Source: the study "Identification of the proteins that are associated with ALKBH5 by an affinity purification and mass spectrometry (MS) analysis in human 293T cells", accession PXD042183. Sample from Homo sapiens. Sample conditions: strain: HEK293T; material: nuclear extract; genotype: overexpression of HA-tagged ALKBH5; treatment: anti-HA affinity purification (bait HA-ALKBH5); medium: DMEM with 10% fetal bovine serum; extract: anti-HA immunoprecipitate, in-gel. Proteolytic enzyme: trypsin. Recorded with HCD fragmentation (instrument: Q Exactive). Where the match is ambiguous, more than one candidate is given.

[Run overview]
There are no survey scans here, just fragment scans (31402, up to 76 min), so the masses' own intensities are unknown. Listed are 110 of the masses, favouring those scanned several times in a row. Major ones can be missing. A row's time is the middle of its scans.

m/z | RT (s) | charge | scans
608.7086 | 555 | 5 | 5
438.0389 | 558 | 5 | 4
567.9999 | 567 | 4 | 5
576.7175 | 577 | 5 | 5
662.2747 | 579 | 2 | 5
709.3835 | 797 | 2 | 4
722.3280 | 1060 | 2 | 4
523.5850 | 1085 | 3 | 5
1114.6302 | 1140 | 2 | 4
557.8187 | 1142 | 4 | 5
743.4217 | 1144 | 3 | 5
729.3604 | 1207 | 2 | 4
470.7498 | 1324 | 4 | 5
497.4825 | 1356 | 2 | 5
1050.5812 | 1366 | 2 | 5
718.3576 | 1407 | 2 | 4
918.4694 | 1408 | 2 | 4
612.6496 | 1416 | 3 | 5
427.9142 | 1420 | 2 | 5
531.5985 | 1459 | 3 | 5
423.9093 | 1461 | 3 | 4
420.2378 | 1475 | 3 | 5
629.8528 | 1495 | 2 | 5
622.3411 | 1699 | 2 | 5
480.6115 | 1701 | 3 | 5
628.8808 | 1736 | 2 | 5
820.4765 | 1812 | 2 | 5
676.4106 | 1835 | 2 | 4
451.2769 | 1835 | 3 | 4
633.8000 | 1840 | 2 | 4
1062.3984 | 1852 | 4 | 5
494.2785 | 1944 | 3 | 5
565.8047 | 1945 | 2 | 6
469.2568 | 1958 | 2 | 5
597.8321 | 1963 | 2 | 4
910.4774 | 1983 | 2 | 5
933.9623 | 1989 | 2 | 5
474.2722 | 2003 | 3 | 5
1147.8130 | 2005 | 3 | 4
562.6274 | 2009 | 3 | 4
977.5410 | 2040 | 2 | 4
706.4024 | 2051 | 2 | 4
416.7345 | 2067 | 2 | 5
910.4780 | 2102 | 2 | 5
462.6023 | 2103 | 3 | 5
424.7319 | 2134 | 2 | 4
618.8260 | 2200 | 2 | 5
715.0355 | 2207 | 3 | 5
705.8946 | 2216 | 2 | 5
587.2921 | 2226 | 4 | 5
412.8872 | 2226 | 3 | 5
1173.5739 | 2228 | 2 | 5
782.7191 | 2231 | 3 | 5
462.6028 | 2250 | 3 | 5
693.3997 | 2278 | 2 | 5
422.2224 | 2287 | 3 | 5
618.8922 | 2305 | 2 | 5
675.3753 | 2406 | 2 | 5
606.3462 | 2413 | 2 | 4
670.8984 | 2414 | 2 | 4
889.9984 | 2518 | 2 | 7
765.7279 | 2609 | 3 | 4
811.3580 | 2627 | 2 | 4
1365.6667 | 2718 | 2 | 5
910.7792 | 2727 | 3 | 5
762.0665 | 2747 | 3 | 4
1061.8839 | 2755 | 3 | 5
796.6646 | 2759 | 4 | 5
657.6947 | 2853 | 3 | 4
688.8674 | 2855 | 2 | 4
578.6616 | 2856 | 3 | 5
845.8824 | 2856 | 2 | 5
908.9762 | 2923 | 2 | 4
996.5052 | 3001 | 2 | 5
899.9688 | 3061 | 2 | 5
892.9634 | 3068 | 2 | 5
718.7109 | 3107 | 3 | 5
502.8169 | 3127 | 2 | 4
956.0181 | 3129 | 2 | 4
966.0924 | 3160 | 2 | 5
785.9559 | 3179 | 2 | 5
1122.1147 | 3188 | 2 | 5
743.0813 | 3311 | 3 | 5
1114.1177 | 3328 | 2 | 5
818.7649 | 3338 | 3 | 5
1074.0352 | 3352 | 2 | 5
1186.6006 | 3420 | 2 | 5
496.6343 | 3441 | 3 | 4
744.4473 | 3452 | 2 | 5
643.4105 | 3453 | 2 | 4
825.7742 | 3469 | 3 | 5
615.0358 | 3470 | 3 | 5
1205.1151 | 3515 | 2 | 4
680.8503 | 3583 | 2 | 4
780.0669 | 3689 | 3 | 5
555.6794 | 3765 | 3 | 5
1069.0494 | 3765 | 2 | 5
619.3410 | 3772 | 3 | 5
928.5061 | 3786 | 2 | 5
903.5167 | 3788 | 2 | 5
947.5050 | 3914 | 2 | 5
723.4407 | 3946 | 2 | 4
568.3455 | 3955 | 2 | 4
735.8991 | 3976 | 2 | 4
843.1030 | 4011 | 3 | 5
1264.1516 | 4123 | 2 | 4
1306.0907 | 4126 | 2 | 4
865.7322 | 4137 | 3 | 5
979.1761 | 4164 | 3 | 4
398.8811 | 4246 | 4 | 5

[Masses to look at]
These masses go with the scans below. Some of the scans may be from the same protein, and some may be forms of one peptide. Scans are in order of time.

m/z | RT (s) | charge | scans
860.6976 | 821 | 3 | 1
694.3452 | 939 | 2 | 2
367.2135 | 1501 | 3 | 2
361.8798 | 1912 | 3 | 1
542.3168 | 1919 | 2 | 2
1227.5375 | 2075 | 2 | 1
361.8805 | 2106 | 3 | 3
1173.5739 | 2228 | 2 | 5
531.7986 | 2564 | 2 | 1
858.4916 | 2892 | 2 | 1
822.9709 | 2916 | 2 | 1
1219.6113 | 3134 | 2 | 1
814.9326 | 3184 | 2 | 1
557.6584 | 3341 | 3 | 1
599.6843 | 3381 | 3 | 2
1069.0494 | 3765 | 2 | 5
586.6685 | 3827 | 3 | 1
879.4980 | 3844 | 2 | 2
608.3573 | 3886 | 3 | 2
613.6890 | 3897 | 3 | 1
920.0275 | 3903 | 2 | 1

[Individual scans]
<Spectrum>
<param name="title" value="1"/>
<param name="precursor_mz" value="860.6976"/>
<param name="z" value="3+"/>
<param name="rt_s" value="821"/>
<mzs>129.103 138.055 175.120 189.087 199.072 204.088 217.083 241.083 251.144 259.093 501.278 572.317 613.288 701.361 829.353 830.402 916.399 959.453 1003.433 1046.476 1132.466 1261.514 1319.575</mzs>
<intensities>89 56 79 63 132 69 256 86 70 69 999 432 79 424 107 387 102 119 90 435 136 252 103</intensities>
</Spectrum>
Annotated peaks:
501.278,y5
1046.476,y10
572.317,y6
701.361,y7
830.402,y8
217.083,internal-ES
1261.514,b11
1132.466,b10
199.072,internal-ES-H2O
959.453,y9
829.353,b7
1319.575,y13
916.399,b8
1003.433,b9
241.083,internal-EE-H2O
613.288,b5
175.120,y1
251.144,y5²⁺
259.093,internal-EE
189.087,internal-ES-CO
Likeliest peptide: KPEEESESSEEGSESEEEAPAGTR 99%
Source protein: Treacle protein (TCOF1, Q13428)

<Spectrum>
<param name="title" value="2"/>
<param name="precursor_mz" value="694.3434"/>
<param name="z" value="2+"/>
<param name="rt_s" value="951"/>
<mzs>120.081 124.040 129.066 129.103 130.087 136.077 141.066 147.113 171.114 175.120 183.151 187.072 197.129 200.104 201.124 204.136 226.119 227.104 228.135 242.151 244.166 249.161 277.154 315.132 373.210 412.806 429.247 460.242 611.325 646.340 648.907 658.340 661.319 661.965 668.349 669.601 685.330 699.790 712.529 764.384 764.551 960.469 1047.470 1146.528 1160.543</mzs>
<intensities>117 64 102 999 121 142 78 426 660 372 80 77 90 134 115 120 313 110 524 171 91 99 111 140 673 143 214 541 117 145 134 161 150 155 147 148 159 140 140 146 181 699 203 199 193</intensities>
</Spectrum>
Annotated peaks:
129.103,y1-H2O
960.469,y10
373.210,y3
171.114,b2
460.242,y4
147.113,y1
1146.528,y12
242.151,b3
685.330,p-H2O²⁺
646.340,y6
315.132,internal-GAGE
130.087,y1-NH3
Likeliest peptide: LGAGEGGEASVSPEK 99%
Source protein: Treacle protein (TCOF1, Q13428)

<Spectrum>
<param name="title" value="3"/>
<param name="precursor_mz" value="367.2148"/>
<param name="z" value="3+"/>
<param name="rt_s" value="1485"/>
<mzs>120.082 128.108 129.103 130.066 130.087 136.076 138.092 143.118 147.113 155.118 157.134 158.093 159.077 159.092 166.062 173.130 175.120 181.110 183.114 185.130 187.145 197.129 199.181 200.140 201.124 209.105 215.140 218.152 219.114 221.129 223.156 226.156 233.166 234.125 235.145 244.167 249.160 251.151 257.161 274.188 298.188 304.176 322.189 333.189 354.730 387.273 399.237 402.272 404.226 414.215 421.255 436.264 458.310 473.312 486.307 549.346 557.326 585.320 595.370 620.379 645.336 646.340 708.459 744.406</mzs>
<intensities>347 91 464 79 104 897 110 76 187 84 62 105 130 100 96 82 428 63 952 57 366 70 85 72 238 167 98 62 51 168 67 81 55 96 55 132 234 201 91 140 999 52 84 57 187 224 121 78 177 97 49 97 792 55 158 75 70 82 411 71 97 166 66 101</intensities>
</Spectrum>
Annotated peaks:
298.188,y5²⁺
136.076,imm. Y
458.310,y4
175.120,y1
595.370,y5
201.124,a2
387.273,y3
251.151,internal-LH
354.730,y6²⁺
209.105,internal-HA
274.188,y2
158.093,y1-NH3
414.215,internal-YLH
436.264,y7²⁺
257.161,y2-NH3
322.189,internal-LHA
223.156,internal-LH-CO
708.459,y6
181.110,internal-HA-CO
157.134,internal-AI-CO
185.130,internal-AI
421.255,internal-HAIV
Likeliest peptide: EVYLHAIVR 99%
Source protein: Valine--tRNA ligase (VARS1, P26640)

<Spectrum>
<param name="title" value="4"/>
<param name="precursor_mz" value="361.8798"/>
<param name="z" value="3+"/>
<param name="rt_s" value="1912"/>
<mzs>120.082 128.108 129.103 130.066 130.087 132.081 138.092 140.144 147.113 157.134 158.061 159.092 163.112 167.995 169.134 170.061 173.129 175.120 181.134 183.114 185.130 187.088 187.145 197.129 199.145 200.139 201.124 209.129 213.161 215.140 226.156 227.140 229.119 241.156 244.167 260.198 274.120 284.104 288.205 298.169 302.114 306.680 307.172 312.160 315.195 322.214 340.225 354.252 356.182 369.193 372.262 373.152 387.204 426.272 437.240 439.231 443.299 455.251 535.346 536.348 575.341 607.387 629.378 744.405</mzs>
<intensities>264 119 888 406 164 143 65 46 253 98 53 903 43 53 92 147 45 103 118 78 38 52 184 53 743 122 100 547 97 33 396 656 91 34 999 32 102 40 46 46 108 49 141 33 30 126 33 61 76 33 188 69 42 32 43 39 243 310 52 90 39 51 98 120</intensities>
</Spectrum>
Annotated peaks:
244.167,y2
159.092,imm. W
129.103,y1-H2O
199.145,a2
227.140,b2
209.129,b2-H2O
226.156,y2-H2O
455.251,b4
147.113,y1
443.299,y4
372.262,y3
187.145,internal-TL-CO
130.087,y1-NH3
322.214,b3-H2O
200.139,internal-AK
744.405,y6
302.114,internal-DW
274.120,internal-DW-CO
201.124,internal-LD-CO
629.378,y5
229.119,internal-LD
373.152,internal-DWA
354.252,y3-H2O
197.129,internal-TL-H2O
306.680,y5-NH3²⁺
437.240,b4-H2O
340.225,b3
215.140,internal-TL
426.272,y4-NH3
315.195,y5²⁺
Likeliest peptide: (+26)-VTLDWAKPK 85%
Source protein: Nucleolin (NCL, P19338)

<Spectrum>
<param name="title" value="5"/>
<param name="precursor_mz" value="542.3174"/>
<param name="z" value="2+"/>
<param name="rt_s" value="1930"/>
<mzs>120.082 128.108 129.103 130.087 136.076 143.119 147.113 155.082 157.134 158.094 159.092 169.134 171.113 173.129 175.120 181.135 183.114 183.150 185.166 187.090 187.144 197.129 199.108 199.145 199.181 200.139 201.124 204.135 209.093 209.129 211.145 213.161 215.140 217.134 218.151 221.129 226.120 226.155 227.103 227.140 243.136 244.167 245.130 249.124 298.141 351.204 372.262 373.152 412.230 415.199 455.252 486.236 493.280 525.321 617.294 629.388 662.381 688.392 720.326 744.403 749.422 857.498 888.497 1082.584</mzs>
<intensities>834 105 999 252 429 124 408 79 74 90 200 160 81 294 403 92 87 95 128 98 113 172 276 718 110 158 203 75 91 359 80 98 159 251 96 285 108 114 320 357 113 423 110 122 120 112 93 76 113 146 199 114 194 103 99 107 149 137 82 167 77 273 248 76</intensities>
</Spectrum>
Same neutral mass as scan 4, in a different charge state and at about the same time. Shared peaks include scan 4's b2, b4, y1, y2, y3 and y6.
Annotated peaks:
129.103,y1-H2O
199.145,a2
244.167,y2
147.113,y1
209.129,b2-H2O
227.140,b2
857.498,y7
130.087,y1-NH3
159.092,imm. W
455.252,b4
744.403,y6
415.199,internal-LDW
226.155,y2-H2O
486.236,internal-LDWA
372.262,y3
373.152,internal-DWA
Likeliest peptide: (+26)-VTLDWAKPK 90%
Source protein: Nucleolin (NCL, P19338)

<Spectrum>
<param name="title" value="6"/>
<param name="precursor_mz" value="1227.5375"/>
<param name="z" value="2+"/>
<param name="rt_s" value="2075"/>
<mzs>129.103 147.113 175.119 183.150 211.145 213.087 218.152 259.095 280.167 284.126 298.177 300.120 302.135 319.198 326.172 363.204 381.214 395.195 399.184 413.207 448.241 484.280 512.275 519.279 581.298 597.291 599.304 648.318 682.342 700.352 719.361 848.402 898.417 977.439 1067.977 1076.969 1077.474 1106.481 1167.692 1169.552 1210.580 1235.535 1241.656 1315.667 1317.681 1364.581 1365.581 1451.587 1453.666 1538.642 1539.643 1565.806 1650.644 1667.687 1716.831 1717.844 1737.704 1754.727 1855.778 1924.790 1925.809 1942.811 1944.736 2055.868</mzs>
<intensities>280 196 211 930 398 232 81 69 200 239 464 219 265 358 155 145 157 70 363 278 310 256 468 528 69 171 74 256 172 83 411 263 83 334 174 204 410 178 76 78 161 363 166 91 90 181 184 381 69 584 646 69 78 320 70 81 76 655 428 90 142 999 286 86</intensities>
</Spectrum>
Annotated peaks:
1942.811,y18
183.150,internal-PI-CO
1754.727,y16
1539.643,y14 isotope
1538.642,y14
519.279,y5
512.275,b5
298.177,internal-PIS
1855.778,y17
719.361,y7
1077.474,y20²⁺ isotope
211.145,internal-PI
1451.587,y13
1235.535,y11
399.184,b4
319.198,y3
977.439,y9
1667.687,y15
448.241,y4
129.103,y1-H2O
413.207,internal-SDPI
302.135,b3
848.402,y8
484.280,a5
648.318,y6
284.126,b3-H2O
213.087,internal-DP
300.120,internal-SDP
1076.969,y20²⁺
280.167,internal-PIS-H2O
147.113,y1
1365.581,y12 isotope
1364.581,y12
1106.481,y10
1067.977,y20-H2O²⁺
682.342,b7-H2O
326.172,internal-DPI
1925.809,y18-H2O isotope
1924.790,y18-H2O
2055.868,y19
700.352,b7
898.417,b9-H2O
218.152,y2
1650.644,y15-NH3
1737.704,y16-NH3
599.304,b6
259.095,internal-EE
581.298,b6-H2O
Likeliest peptide: VSDPISTSESSEEEEEAEAETAK 99%
Source protein: Treacle protein (TCOF1, Q13428)

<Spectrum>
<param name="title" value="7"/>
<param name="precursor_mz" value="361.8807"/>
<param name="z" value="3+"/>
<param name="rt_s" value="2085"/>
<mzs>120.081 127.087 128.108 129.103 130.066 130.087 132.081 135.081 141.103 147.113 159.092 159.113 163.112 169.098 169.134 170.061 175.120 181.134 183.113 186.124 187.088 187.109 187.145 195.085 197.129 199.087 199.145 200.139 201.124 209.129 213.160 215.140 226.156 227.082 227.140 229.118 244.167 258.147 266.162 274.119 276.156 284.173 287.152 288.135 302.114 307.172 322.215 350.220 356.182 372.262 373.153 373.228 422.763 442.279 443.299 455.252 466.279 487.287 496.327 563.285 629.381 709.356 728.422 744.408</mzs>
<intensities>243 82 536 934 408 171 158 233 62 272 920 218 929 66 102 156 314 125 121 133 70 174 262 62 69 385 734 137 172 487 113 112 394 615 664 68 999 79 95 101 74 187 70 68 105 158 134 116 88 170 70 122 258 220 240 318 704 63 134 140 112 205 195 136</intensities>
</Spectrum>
Same neutral mass as scan 5, at another charge, but 3 min later. The peaks in common include scan 5's b2, b4, y1, y2, y3 and y6.
Annotated peaks:
244.167,y2
129.103,y1-H2O
159.092,imm. W
199.145,a2
227.140,b2
209.129,b2-H2O
226.156,y2-H2O
455.252,b4
147.113,y1
443.299,y4
130.087,y1-NH3
372.262,y3
744.408,y6
322.215,b3-H2O
629.381,y5
373.153,internal-DWA
Likeliest peptide: (+26)-VTLDWAKPK 80%
Source protein: Nucleolin (NCL, P19338), if the peptide is right

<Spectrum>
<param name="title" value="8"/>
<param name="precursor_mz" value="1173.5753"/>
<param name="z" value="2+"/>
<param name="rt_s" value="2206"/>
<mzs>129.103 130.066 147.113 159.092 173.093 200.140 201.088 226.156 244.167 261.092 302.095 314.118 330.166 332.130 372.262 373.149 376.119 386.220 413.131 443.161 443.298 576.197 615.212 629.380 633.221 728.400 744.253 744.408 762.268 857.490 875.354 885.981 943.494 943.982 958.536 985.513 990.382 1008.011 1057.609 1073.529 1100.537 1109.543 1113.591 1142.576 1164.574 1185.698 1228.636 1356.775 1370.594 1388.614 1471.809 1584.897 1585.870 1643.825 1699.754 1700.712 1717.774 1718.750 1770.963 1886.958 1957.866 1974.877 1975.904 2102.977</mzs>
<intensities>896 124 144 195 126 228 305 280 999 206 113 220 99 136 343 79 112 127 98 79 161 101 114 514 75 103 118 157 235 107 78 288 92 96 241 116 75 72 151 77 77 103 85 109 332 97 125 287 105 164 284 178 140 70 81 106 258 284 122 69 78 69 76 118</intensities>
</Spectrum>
Relative to scan 5, this peptide measures about 1262.52 Da heavier. The peaks in common include scan 5's y1, y2, y3, y6 and y7. Moved by the same mass: that scan's b4 to 1717.774 (b16 here).
Annotated peaks:
244.167,y2
129.103,y1-H2O
629.380,y5
372.262,y3
1164.574,p-H2O²⁺
201.088,b2
885.981,y16²⁺
1356.775,y12
1471.809,y13
226.156,y2-H2O
1717.774,b16
958.536,y8
762.268,b7
200.140,internal-AK
314.118,b3-H2O
261.092,internal-ME
159.092,imm. W
1584.897,y14
1388.614,b13
443.298,y4
744.408,y6
1057.609,y9
147.113,y1
332.130,b3
386.220,internal-WAK
173.093,a2
1770.963,y16
2102.977,b19
744.253,b7-H2O
615.212,b6-H2O
376.119,internal-MED
857.490,y7
1700.712,b16-NH3
1370.594,b13-H2O
576.197,b5
330.166,internal-TLD
1185.698,y10
943.494,y17²⁺
1699.754,b16-H2O
443.161,b4-H2O
1957.866,b18-NH3
875.354,b8
1100.537,b20²⁺
1073.529,y19²⁺
990.382,b9
633.221,b6
1008.011,y18²⁺
1974.877,b18
Likeliest peptide: EAMEDGEIDGNKVTLDWAKPK 99%
Source protein: Nucleolin (NCL, P19338)

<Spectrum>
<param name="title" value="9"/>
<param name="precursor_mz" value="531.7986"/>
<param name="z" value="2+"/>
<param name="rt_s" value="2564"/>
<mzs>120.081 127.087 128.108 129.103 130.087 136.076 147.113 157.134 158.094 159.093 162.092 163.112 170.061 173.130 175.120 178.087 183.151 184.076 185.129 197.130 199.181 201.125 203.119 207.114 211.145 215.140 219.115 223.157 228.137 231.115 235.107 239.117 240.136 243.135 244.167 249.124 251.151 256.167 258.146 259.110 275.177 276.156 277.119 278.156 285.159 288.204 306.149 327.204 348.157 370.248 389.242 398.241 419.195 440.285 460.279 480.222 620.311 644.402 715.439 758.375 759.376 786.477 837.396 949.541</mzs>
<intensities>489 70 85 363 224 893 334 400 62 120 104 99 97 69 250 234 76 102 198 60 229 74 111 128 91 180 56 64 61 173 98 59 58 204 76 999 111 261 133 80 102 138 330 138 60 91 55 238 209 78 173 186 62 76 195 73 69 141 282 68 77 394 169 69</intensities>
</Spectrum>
Annotated peaks:
120.081,imm. F
129.103,y1-H2O
147.113,y1
715.439,y7
130.087,y1-NH3
348.157,b3
644.402,y6
419.195,b4
219.115,b2
Likeliest peptide: FAEATLPVSK 90%
Source protein: Nuclear protein MDM1 (MDM1, Q8TC05)

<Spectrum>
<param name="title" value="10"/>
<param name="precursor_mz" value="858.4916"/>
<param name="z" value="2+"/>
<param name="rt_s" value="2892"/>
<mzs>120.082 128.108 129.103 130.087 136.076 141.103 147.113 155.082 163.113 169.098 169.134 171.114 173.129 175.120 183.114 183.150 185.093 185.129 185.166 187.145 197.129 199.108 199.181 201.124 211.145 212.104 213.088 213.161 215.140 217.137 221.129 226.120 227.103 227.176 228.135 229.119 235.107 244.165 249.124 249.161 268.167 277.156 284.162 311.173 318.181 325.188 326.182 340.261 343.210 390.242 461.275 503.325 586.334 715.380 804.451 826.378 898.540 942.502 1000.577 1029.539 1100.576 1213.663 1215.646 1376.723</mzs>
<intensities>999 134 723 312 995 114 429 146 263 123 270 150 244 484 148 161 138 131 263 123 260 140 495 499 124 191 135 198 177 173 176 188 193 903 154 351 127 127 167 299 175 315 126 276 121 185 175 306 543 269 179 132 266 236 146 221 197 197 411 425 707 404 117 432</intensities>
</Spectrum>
Annotated peaks:
136.076,imm. Y
227.176,b2
1100.576,y11
343.210,y3
199.181,a2
175.120,y1
1376.723,y13
1029.539,y10
1213.663,y12
340.261,b3
390.242,internal-LIY
586.334,y6
715.380,y7
942.502,y9
325.188,internal-GVPA
461.275,internal-IYLA
326.182,y3-NH3
268.167,internal-VPA
503.325,b4
Likeliest peptide: LLIYLASNLESGVPAR 99%

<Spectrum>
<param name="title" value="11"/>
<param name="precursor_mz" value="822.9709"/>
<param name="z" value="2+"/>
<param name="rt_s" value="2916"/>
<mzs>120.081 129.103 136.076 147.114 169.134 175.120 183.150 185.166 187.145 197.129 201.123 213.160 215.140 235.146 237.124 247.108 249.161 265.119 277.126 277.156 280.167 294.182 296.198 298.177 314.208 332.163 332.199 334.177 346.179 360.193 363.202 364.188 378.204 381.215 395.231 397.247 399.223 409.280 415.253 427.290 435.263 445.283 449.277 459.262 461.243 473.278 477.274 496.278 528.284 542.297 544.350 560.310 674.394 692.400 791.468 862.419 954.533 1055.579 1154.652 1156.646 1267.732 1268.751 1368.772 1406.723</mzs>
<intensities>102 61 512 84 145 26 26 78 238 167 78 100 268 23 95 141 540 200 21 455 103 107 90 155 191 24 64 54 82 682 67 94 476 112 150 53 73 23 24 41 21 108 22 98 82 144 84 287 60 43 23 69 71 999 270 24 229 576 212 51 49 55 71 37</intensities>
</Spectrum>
Annotated peaks:
692.400,y6
360.193,b3-H2O
1055.579,y9
249.161,a2
136.076,imm. Y
378.204,b3
277.156,b2
496.278,y4
791.468,y7
215.140,internal-TL
187.145,internal-TL-CO
954.533,y8
1154.652,y10
265.119,internal-YT
314.208,internal-TLV
197.129,internal-VP
298.177,internal-PVT
395.231,y3
169.134,internal-VP-CO
473.278,b4-H2O
247.108,internal-YT-H2O
294.182,y2
280.167,internal-PVT-H2O
120.081,imm. F
213.160,internal-LV
459.262,internal-YVPV
237.124,internal-YT-CO
364.188,internal-VTY
296.198,internal-VPV
147.114,y1
477.274,internal-YTLV
346.179,internal-VTY-H2O
461.243,internal-TYVP
201.123,internal-VT
185.166,internal-LV-CO
399.223,internal-PVTT
1368.772,y12
674.394,y6-H2O
129.103,y1-H2O
397.247,internal-VPVT
1267.732,y11
Likeliest peptide: LYTLVTYVPVTTFK 99%
Source protein: Large ribosomal subunit protein eL31 (RPL31, P62899)

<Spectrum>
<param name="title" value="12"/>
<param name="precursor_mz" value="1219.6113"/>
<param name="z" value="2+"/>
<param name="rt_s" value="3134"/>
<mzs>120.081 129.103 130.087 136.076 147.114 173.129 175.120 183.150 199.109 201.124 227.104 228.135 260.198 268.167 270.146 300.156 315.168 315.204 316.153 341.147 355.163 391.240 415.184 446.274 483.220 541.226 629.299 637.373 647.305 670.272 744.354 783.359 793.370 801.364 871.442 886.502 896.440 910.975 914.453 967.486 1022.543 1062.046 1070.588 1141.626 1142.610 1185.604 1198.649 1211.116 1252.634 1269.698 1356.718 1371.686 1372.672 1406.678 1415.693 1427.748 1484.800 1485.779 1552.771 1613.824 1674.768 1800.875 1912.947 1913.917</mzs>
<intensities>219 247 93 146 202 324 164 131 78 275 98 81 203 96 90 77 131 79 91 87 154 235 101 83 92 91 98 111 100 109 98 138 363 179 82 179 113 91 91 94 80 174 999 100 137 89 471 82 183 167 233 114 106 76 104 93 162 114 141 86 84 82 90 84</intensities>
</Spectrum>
Annotated peaks:
173.129,a2
201.124,b2
129.103,y1-H2O
391.240,y3
120.081,imm. F
260.198,y2
147.114,y1
1252.634,y11
1062.046,y19²⁺
136.076,imm. Y
1552.771,y13
315.168,b3
1371.686,b13
637.373,y5
1415.693,y12
268.167,internal-PLG
967.486,y8
130.087,y1-NH3
1912.947,y17
1185.604,b11
1800.875,b17
228.135,internal-LGG
1022.543,b10
Likeliest peptide: SINPLGGFVHYGEVTNDFVMLK at M+1 90%
Source protein: Large ribosomal subunit protein uL3 (RPL3, P39023)

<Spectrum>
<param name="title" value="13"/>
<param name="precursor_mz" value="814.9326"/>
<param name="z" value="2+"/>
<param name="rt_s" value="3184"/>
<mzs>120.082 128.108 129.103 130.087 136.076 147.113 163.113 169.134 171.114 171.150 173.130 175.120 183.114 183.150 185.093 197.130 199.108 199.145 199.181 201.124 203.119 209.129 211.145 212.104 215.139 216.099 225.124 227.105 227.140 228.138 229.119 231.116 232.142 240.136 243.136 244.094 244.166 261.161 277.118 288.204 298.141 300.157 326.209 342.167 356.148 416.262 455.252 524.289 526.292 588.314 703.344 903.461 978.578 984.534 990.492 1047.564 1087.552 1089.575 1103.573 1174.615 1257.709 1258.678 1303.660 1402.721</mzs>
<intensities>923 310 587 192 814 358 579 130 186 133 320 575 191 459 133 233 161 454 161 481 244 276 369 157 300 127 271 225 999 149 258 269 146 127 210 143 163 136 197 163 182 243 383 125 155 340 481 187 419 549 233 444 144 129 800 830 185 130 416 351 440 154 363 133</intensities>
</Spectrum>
Annotated peaks:
227.140,b2
990.492,y10
175.120,y1
588.314,y6
455.252,b4
199.145,a2
903.461,y9
526.292,b5
1103.573,y11
326.209,b3
1303.660,y13
1174.615,y12
416.262,y4
128.108,a1
209.129,b2-H2O
300.157,internal-AVE
703.344,y7
232.142,y2
1402.721,y14
Likeliest peptide: (ac)-LAVEALSSLDGDLAGR 90%
Source protein: Creatine kinase B-type (CKB, P12277)

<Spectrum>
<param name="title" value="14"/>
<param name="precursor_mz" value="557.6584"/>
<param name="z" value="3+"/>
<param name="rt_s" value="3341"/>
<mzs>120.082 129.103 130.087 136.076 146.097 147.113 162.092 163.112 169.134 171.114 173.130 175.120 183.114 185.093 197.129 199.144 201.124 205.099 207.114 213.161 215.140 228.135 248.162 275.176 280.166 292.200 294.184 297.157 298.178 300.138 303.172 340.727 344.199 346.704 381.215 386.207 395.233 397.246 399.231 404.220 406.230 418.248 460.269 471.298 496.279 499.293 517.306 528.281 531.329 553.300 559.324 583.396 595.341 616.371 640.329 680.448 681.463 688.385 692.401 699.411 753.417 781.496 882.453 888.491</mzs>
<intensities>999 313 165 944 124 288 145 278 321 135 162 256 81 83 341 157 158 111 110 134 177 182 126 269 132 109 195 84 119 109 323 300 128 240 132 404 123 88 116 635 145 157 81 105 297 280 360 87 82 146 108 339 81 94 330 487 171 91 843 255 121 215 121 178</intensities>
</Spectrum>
Compared with scan 11, this peptide measures about 26.03 Da heavier. Shared peaks include that scan's y1, y2, y3, y4 and y6. Moved by the same mass: scan 11's b3 to 404.220.
Annotated peaks:
120.082,imm. F
136.076,imm. Y
692.401,y6
404.220,b3
386.207,b3-H2O
517.306,b4
197.129,internal-VP
303.172,b2
169.134,internal-VP-CO
129.103,y1-H2O
496.279,y4
147.113,y1
499.293,b4-H2O
275.176,a2
699.411,b6-H2O
346.704,y6²⁺
294.184,y2
215.140,internal-TL
130.087,y1-NH3
173.130,internal-VT-CO
201.124,internal-VT
213.161,internal-LV
395.233,y3
298.178,y5²⁺
616.371,b5
397.246,internal-VPVT
183.114,internal-VT-H2O
595.341,y5
Likeliest peptide: (+26)-LYTLVTYVPVTTFK 90%
Source protein: Large ribosomal subunit protein eL31 (RPL31, P62899)

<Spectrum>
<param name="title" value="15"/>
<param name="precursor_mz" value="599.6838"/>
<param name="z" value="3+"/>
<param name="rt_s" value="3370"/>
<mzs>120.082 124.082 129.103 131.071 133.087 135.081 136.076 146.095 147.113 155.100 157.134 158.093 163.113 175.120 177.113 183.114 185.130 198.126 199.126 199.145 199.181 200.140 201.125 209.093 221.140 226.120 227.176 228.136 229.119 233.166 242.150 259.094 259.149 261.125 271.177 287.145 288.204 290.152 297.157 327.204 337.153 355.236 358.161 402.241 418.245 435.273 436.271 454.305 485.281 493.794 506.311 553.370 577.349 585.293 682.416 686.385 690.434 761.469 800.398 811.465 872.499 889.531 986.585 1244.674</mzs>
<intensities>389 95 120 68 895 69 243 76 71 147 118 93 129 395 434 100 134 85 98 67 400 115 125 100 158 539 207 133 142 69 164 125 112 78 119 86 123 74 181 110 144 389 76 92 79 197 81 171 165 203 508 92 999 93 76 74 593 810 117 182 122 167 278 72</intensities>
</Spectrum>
Annotated peaks:
577.349,y5
761.469,y7
690.434,y6
226.120,internal-PQ
506.311,y4
199.181,a2
175.120,y1
120.082,imm. F
355.236,b3
986.585,y9
227.176,b2
493.794,y9²⁺
435.273,y3
811.465,b7
297.157,internal-PQA
454.305,b4
889.531,y8
485.281,y9-NH3²⁺
242.150,internal-LQ
229.119,internal-VE
185.130,internal-AL
228.136,internal-QV
201.125,internal-VE-CO
259.094,internal-EE
288.204,y2
872.499,y8-NH3
271.177,y2-NH3
157.134,internal-AL-CO
200.140,internal-QV-CO
327.204,internal-QVV
158.093,y1-NH3
553.370,b5
198.126,internal-PQ-CO
418.245,y3-NH3
358.161,internal-VEE
682.416,b6
290.152,internal-AAF
1244.674,y11
199.145,internal-VV
Likeliest peptide: LLQVVEEPQALAAFLR 99%
Source protein: Glutamate-rich WD repeat-containing protein 1 (GRWD1, Q9BQ67)

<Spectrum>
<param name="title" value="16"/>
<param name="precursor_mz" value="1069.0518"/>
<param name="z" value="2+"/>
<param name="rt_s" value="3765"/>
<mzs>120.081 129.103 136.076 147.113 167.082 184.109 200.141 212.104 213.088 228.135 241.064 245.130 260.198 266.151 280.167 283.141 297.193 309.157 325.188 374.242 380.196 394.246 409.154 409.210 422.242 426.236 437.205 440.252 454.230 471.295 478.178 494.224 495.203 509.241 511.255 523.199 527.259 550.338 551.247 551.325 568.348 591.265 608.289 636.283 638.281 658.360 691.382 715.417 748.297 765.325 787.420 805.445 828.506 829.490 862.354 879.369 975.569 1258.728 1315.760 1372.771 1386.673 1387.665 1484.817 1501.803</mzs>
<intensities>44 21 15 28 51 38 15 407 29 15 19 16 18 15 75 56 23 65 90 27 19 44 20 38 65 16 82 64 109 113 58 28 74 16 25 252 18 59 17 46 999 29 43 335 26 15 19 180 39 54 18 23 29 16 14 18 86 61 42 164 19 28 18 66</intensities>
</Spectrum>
Annotated peaks:
568.348,y5
212.104,internal-PN
636.283,b6
523.199,b5
715.417,y6
1372.771,y13
471.295,y4
454.230,internal-PNLE
325.188,internal-PNL
975.569,y8
495.203,a5
1501.803,y14
309.157,internal-PPN
422.242,internal-PPNI
1258.728,y11
283.141,internal-APN
765.325,b7
551.325,y5-NH3
120.081,imm. F
608.289,a6
748.297,b7-NH3
184.109,internal-PN-CO
828.506,y7
147.113,y1
374.242,y3
511.255,internal-PNLEG
129.103,y1-H2O
409.154,b4
380.196,internal-PAPN
241.064,b2
691.382,internal-PSVFIF
260.198,y2
879.369,b9
245.130,internal-FP
200.141,internal-NL-CO
266.151,internal-PAP
228.135,internal-NL
Likeliest peptide: C(pyrocam)PAPNLEGGPSVFIFPPNIK 75%

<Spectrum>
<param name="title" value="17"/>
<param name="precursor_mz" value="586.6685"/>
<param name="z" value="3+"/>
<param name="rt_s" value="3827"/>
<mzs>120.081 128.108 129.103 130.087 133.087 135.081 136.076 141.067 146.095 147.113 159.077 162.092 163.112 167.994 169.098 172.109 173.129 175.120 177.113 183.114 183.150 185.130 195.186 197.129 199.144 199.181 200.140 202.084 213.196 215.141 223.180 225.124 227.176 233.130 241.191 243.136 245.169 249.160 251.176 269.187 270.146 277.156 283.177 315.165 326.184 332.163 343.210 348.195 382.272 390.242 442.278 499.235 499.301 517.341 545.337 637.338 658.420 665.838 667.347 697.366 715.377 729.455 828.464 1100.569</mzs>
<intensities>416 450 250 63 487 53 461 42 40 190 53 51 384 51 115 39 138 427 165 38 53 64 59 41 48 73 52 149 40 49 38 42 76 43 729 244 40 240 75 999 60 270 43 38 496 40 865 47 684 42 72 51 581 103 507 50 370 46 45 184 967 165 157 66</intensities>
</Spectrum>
Compared with scan 10, the neutral mass is about 42.02 Da heavier. Shared peaks include scan 10's y1, y3, y7 and y11. Shifted by that mass: scan 10's b2 to 269.187, b3 to 382.272, b4 to 545.337.
Annotated peaks:
269.187,b2
715.377,y7
343.210,y3
241.191,a2
382.272,b3
499.301,y5
545.337,b4
326.184,y3-NH3
136.076,imm. Y
128.108,a1
175.120,y1
658.420,b5
277.156,internal-IY
243.136,internal-LE
249.160,internal-IY-CO
697.366,y7-H2O
729.455,b6
828.464,y8
202.084,internal-SN
169.098,internal-PA
517.341,a4
227.176,internal-LI
251.176,b2-H2O
199.181,internal-LI-CO
442.278,y4
1100.569,y11
185.130,internal-LA
159.077,internal-AS
215.141,internal-LE-CO
348.195,internal-YLA
390.242,internal-LIY
141.067,internal-AS-H2O
225.124,internal-LE-H2O
197.129,internal-VP
172.109,y3²⁺
Likeliest peptide: (ac)-LLIYLASNLESGVPAR 90%

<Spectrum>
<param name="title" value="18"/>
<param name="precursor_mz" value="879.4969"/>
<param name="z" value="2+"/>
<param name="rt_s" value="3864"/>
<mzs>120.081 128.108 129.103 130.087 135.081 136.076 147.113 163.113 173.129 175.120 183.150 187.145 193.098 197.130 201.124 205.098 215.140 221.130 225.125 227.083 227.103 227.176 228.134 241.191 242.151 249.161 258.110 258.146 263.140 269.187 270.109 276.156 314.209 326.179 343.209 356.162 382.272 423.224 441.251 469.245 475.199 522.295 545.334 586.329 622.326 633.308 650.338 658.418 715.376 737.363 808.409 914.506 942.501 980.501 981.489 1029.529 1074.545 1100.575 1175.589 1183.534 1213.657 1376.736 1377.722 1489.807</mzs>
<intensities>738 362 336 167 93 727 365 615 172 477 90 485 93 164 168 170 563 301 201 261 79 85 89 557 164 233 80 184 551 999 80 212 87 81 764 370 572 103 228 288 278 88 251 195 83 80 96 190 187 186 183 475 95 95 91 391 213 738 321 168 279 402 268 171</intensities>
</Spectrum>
The same neutral mass as scan 17, at another charge. Recurring here: scan 17's b2, b3, b4, b5, y1, y3, y7 and y11.
Annotated peaks:
269.187,b2
343.209,y3
1100.575,y11
136.076,imm. Y
382.272,b3
241.191,a2
175.120,y1
1376.736,y13
1029.529,y10
128.108,a1
1213.657,y12
545.334,b4
586.329,y6
658.418,b5
715.376,y7
1489.807,y14
197.130,internal-VP
942.501,y9
228.134,internal-NL
227.176,internal-LI
326.179,y3-NH3
Likeliest peptide: (ac)-LLIYLASNLESGVPAR 85%

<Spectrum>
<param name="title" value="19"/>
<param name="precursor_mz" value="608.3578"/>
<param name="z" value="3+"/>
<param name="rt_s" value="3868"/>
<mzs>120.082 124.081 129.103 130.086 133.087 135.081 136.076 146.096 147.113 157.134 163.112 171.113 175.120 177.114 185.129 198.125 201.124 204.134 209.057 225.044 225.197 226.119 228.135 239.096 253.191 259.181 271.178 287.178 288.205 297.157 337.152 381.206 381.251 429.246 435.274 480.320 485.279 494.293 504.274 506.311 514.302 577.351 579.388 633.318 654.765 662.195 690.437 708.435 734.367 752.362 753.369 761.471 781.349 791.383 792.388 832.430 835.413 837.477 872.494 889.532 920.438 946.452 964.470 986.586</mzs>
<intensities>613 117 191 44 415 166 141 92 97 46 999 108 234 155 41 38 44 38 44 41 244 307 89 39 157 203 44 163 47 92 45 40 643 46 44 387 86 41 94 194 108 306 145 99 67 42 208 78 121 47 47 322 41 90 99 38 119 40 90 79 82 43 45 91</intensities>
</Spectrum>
Compared with scan 15, the neutral mass is about 26.02 Da heavier. Recurring here: that scan's y2, y3, y4, y5, y6, y7, y8 and y9. Shifted by that mass: that scan's b2 to 253.191, b3 to 381.251, b4 to 480.320, b5 to 579.388, b6 to 708.435.
Annotated peaks:
381.251,b3
120.082,imm. F
480.320,b4
761.471,y7
226.119,internal-PQ
577.351,y5
225.197,a2
175.120,y1
690.437,y6
506.311,y4
253.191,b2
579.388,b5
297.157,internal-PQA
986.586,y9
228.135,internal-QV
485.279,y9-NH3²⁺
889.532,y8
708.435,b6
288.205,y2
157.134,internal-AL-CO
271.178,y2-NH3
435.274,y3
185.129,internal-AL
837.477,b7
198.125,internal-PQ-CO
Likeliest peptide: (+26)-LLQVVEEPQALAAFLR 90%
Source protein: Glutamate-rich WD repeat-containing protein 1 (GRWD1, Q9BQ67)

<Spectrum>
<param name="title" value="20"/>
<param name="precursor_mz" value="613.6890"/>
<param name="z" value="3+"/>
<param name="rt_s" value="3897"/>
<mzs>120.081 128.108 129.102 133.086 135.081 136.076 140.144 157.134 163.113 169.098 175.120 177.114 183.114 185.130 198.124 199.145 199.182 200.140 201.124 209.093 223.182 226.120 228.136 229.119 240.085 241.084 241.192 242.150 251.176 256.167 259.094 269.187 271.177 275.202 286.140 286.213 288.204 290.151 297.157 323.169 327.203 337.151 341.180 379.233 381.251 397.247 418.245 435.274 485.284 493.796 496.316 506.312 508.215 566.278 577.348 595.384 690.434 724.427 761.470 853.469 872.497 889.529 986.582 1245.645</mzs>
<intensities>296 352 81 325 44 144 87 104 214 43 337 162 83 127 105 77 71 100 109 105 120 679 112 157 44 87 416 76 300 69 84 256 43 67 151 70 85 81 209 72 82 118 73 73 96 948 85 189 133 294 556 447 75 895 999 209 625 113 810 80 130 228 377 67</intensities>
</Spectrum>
Against scan 15, this peptide measures about 42.02 Da heavier. The peaks in common include scan 15's y3, y4, y5, y6, y7, y8, y9 and y9²⁺. Moved by the same mass: scan 15's b2 to 269.187, b3 to 397.247, b4 to 496.316, b5 to 595.384, b6 to 724.427.
Annotated peaks:
577.348,y5
397.247,b3
761.470,y7
226.120,internal-PQ
690.434,y6
496.316,b4
506.312,y4
241.192,a2
986.582,y9
128.108,a1
175.120,y1
251.176,b2-H2O
120.081,imm. F
493.796,y9²⁺
269.187,b2
889.529,y8
297.157,internal-PQA
595.384,b5
435.274,y3
229.119,internal-VE
485.284,y9-NH3²⁺
872.497,y8-NH3
185.130,internal-AL
724.427,b6
228.136,internal-QV
201.124,internal-VE-CO
198.124,internal-PQ-CO
157.134,internal-AL-CO
200.140,internal-QV-CO
241.084,internal-EE-H2O
418.245,y3-NH3
288.204,y2
259.094,internal-EE
327.203,internal-QVV
290.151,internal-AAF
853.469,b7
199.145,internal-VV
242.150,internal-LQ
379.233,b3-H2O
256.167,internal-ALA
271.177,y2-NH3
Likeliest peptide: (ac)-LLQVVEEPQALAAFLR 85%
Source protein: Glutamate-rich WD repeat-containing protein 1 (GRWD1, Q9BQ67)

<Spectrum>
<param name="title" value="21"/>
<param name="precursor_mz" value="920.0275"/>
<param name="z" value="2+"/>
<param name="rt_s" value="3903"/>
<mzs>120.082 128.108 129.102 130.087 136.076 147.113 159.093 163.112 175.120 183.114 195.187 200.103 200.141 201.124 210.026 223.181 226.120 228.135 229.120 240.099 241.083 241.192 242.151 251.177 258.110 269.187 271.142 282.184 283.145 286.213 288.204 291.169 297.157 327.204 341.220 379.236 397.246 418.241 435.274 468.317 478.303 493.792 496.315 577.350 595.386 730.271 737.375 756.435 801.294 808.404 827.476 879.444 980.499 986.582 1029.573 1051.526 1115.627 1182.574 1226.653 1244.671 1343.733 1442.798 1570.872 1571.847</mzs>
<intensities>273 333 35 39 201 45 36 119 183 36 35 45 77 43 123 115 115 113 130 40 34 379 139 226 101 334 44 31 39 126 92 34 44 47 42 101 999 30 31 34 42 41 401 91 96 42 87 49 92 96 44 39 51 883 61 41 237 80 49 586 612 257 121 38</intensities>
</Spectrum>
The same neutral mass as scan 20, at another charge and at about the same time. Shared peaks include scan 20's b4, b5, y1, y2, y3, y5, y9 and y9²⁺.
Annotated peaks:
397.246,b3
986.582,y9
1343.733,y12
1244.671,y11
496.315,b4
241.192,a2
269.187,b2
128.108,a1
120.082,imm. F
1442.798,y13
1115.627,y10
251.177,b2-H2O
175.120,y1
242.151,internal-LQ
229.120,internal-VE
1570.872,y14
226.120,internal-PQ
228.135,internal-QV
379.236,b3-H2O
595.386,b5
288.204,y2
577.350,y5
200.141,internal-QV-CO
1226.653,y11-H2O
327.204,internal-QVV
200.103,internal-QA
297.157,internal-PQA
201.124,internal-VE-CO
341.220,internal-LQV
478.303,b4-H2O
493.792,y9²⁺
468.317,a4
435.274,y3
418.241,y3-NH3
Likeliest peptide: (ac)-LLQVVEEPQALAAFLR 85%
Source protein: Glutamate-rich WD repeat-containing protein 1 (GRWD1, Q9BQ67)

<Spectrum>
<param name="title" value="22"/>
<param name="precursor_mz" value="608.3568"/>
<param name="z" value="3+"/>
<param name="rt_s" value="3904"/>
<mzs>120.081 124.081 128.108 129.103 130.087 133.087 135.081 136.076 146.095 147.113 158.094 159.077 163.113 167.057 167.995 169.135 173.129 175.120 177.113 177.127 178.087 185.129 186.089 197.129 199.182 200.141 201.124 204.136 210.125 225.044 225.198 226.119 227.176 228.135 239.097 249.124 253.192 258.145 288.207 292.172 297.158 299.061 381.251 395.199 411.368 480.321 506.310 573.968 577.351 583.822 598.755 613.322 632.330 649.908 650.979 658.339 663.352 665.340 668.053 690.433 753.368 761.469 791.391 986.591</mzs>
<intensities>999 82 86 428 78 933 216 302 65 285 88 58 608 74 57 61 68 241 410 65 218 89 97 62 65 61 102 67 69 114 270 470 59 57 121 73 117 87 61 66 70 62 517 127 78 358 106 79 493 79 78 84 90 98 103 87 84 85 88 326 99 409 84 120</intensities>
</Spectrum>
The same precursor as scan 19. The peaks in common include scan 19's b4, y1, y2, y4, y5, y6, y7 and y9.
Annotated peaks:
120.081,imm. F
381.251,b3
577.351,y5
761.469,y7
480.321,b4
690.433,y6
225.198,a2
175.120,y1
986.591,y9
253.192,b2
506.310,y4
158.094,y1-NH3
297.158,internal-PQA
288.207,y2
Likeliest peptide: (+26)-LLQVVEEPQALAAFLR 90%
Source protein: Glutamate-rich WD repeat-containing protein 1 (GRWD1, Q9BQ67)

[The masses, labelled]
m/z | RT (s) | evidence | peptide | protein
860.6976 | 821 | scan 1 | KPEEESESSEEGSESEEEAPAGTR | TCOF1
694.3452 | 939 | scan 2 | LGAGEGGEASVSPEK | TCOF1
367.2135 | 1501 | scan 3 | EVYLHAIVR | VARS1
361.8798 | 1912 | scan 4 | (+26)-VTLDWAKPK | NCL
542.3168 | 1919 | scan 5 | (+26)-VTLDWAKPK | NCL
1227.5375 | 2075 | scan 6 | VSDPISTSESSEEEEEAEAETAK | TCOF1
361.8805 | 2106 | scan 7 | (+26)-VTLDWAKPK (uncertain) | NCL, if the peptide is right
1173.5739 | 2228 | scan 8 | EAMEDGEIDGNKVTLDWAKPK | NCL
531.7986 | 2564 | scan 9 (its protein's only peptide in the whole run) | FAEATLPVSK | MDM1 (rests on one peptide)
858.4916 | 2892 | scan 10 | LLIYLASNLESGVPAR | -
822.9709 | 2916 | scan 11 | LYTLVTYVPVTTFK | RPL31
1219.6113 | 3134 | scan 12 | SINPLGGFVHYGEVTNDFVMLK at M+1 | RPL3
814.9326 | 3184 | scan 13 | (ac)-LAVEALSSLDGDLAGR | CKB
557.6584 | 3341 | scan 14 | (+26)-LYTLVTYVPVTTFK | RPL31
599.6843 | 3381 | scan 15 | LLQVVEEPQALAAFLR | GRWD1
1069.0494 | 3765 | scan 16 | C(pyrocam)PAPNLEGGPSVFIFPPNIK (uncertain) | -
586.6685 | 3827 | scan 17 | (ac)-LLIYLASNLESGVPAR | -
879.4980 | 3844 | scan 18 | (ac)-LLIYLASNLESGVPAR | -
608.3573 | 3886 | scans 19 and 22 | (+26)-LLQVVEEPQALAAFLR | GRWD1
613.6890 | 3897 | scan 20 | (ac)-LLQVVEEPQALAAFLR | GRWD1
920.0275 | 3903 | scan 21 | (ac)-LLQVVEEPQALAAFLR | GRWD1

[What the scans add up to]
- Scans 1, 2 and 6: 3 peptides of Treacle protein (TCOF1, Q13428). These scans cover residues 78-100, 265-288 and 1367-1381 of its 1488 residues.
- Scans 4, 5 and 8: 2 peptides of Nucleolin (NCL, P19338). These scans cover residues 628-648 of its 710 residues. Scan 7 may belong here too.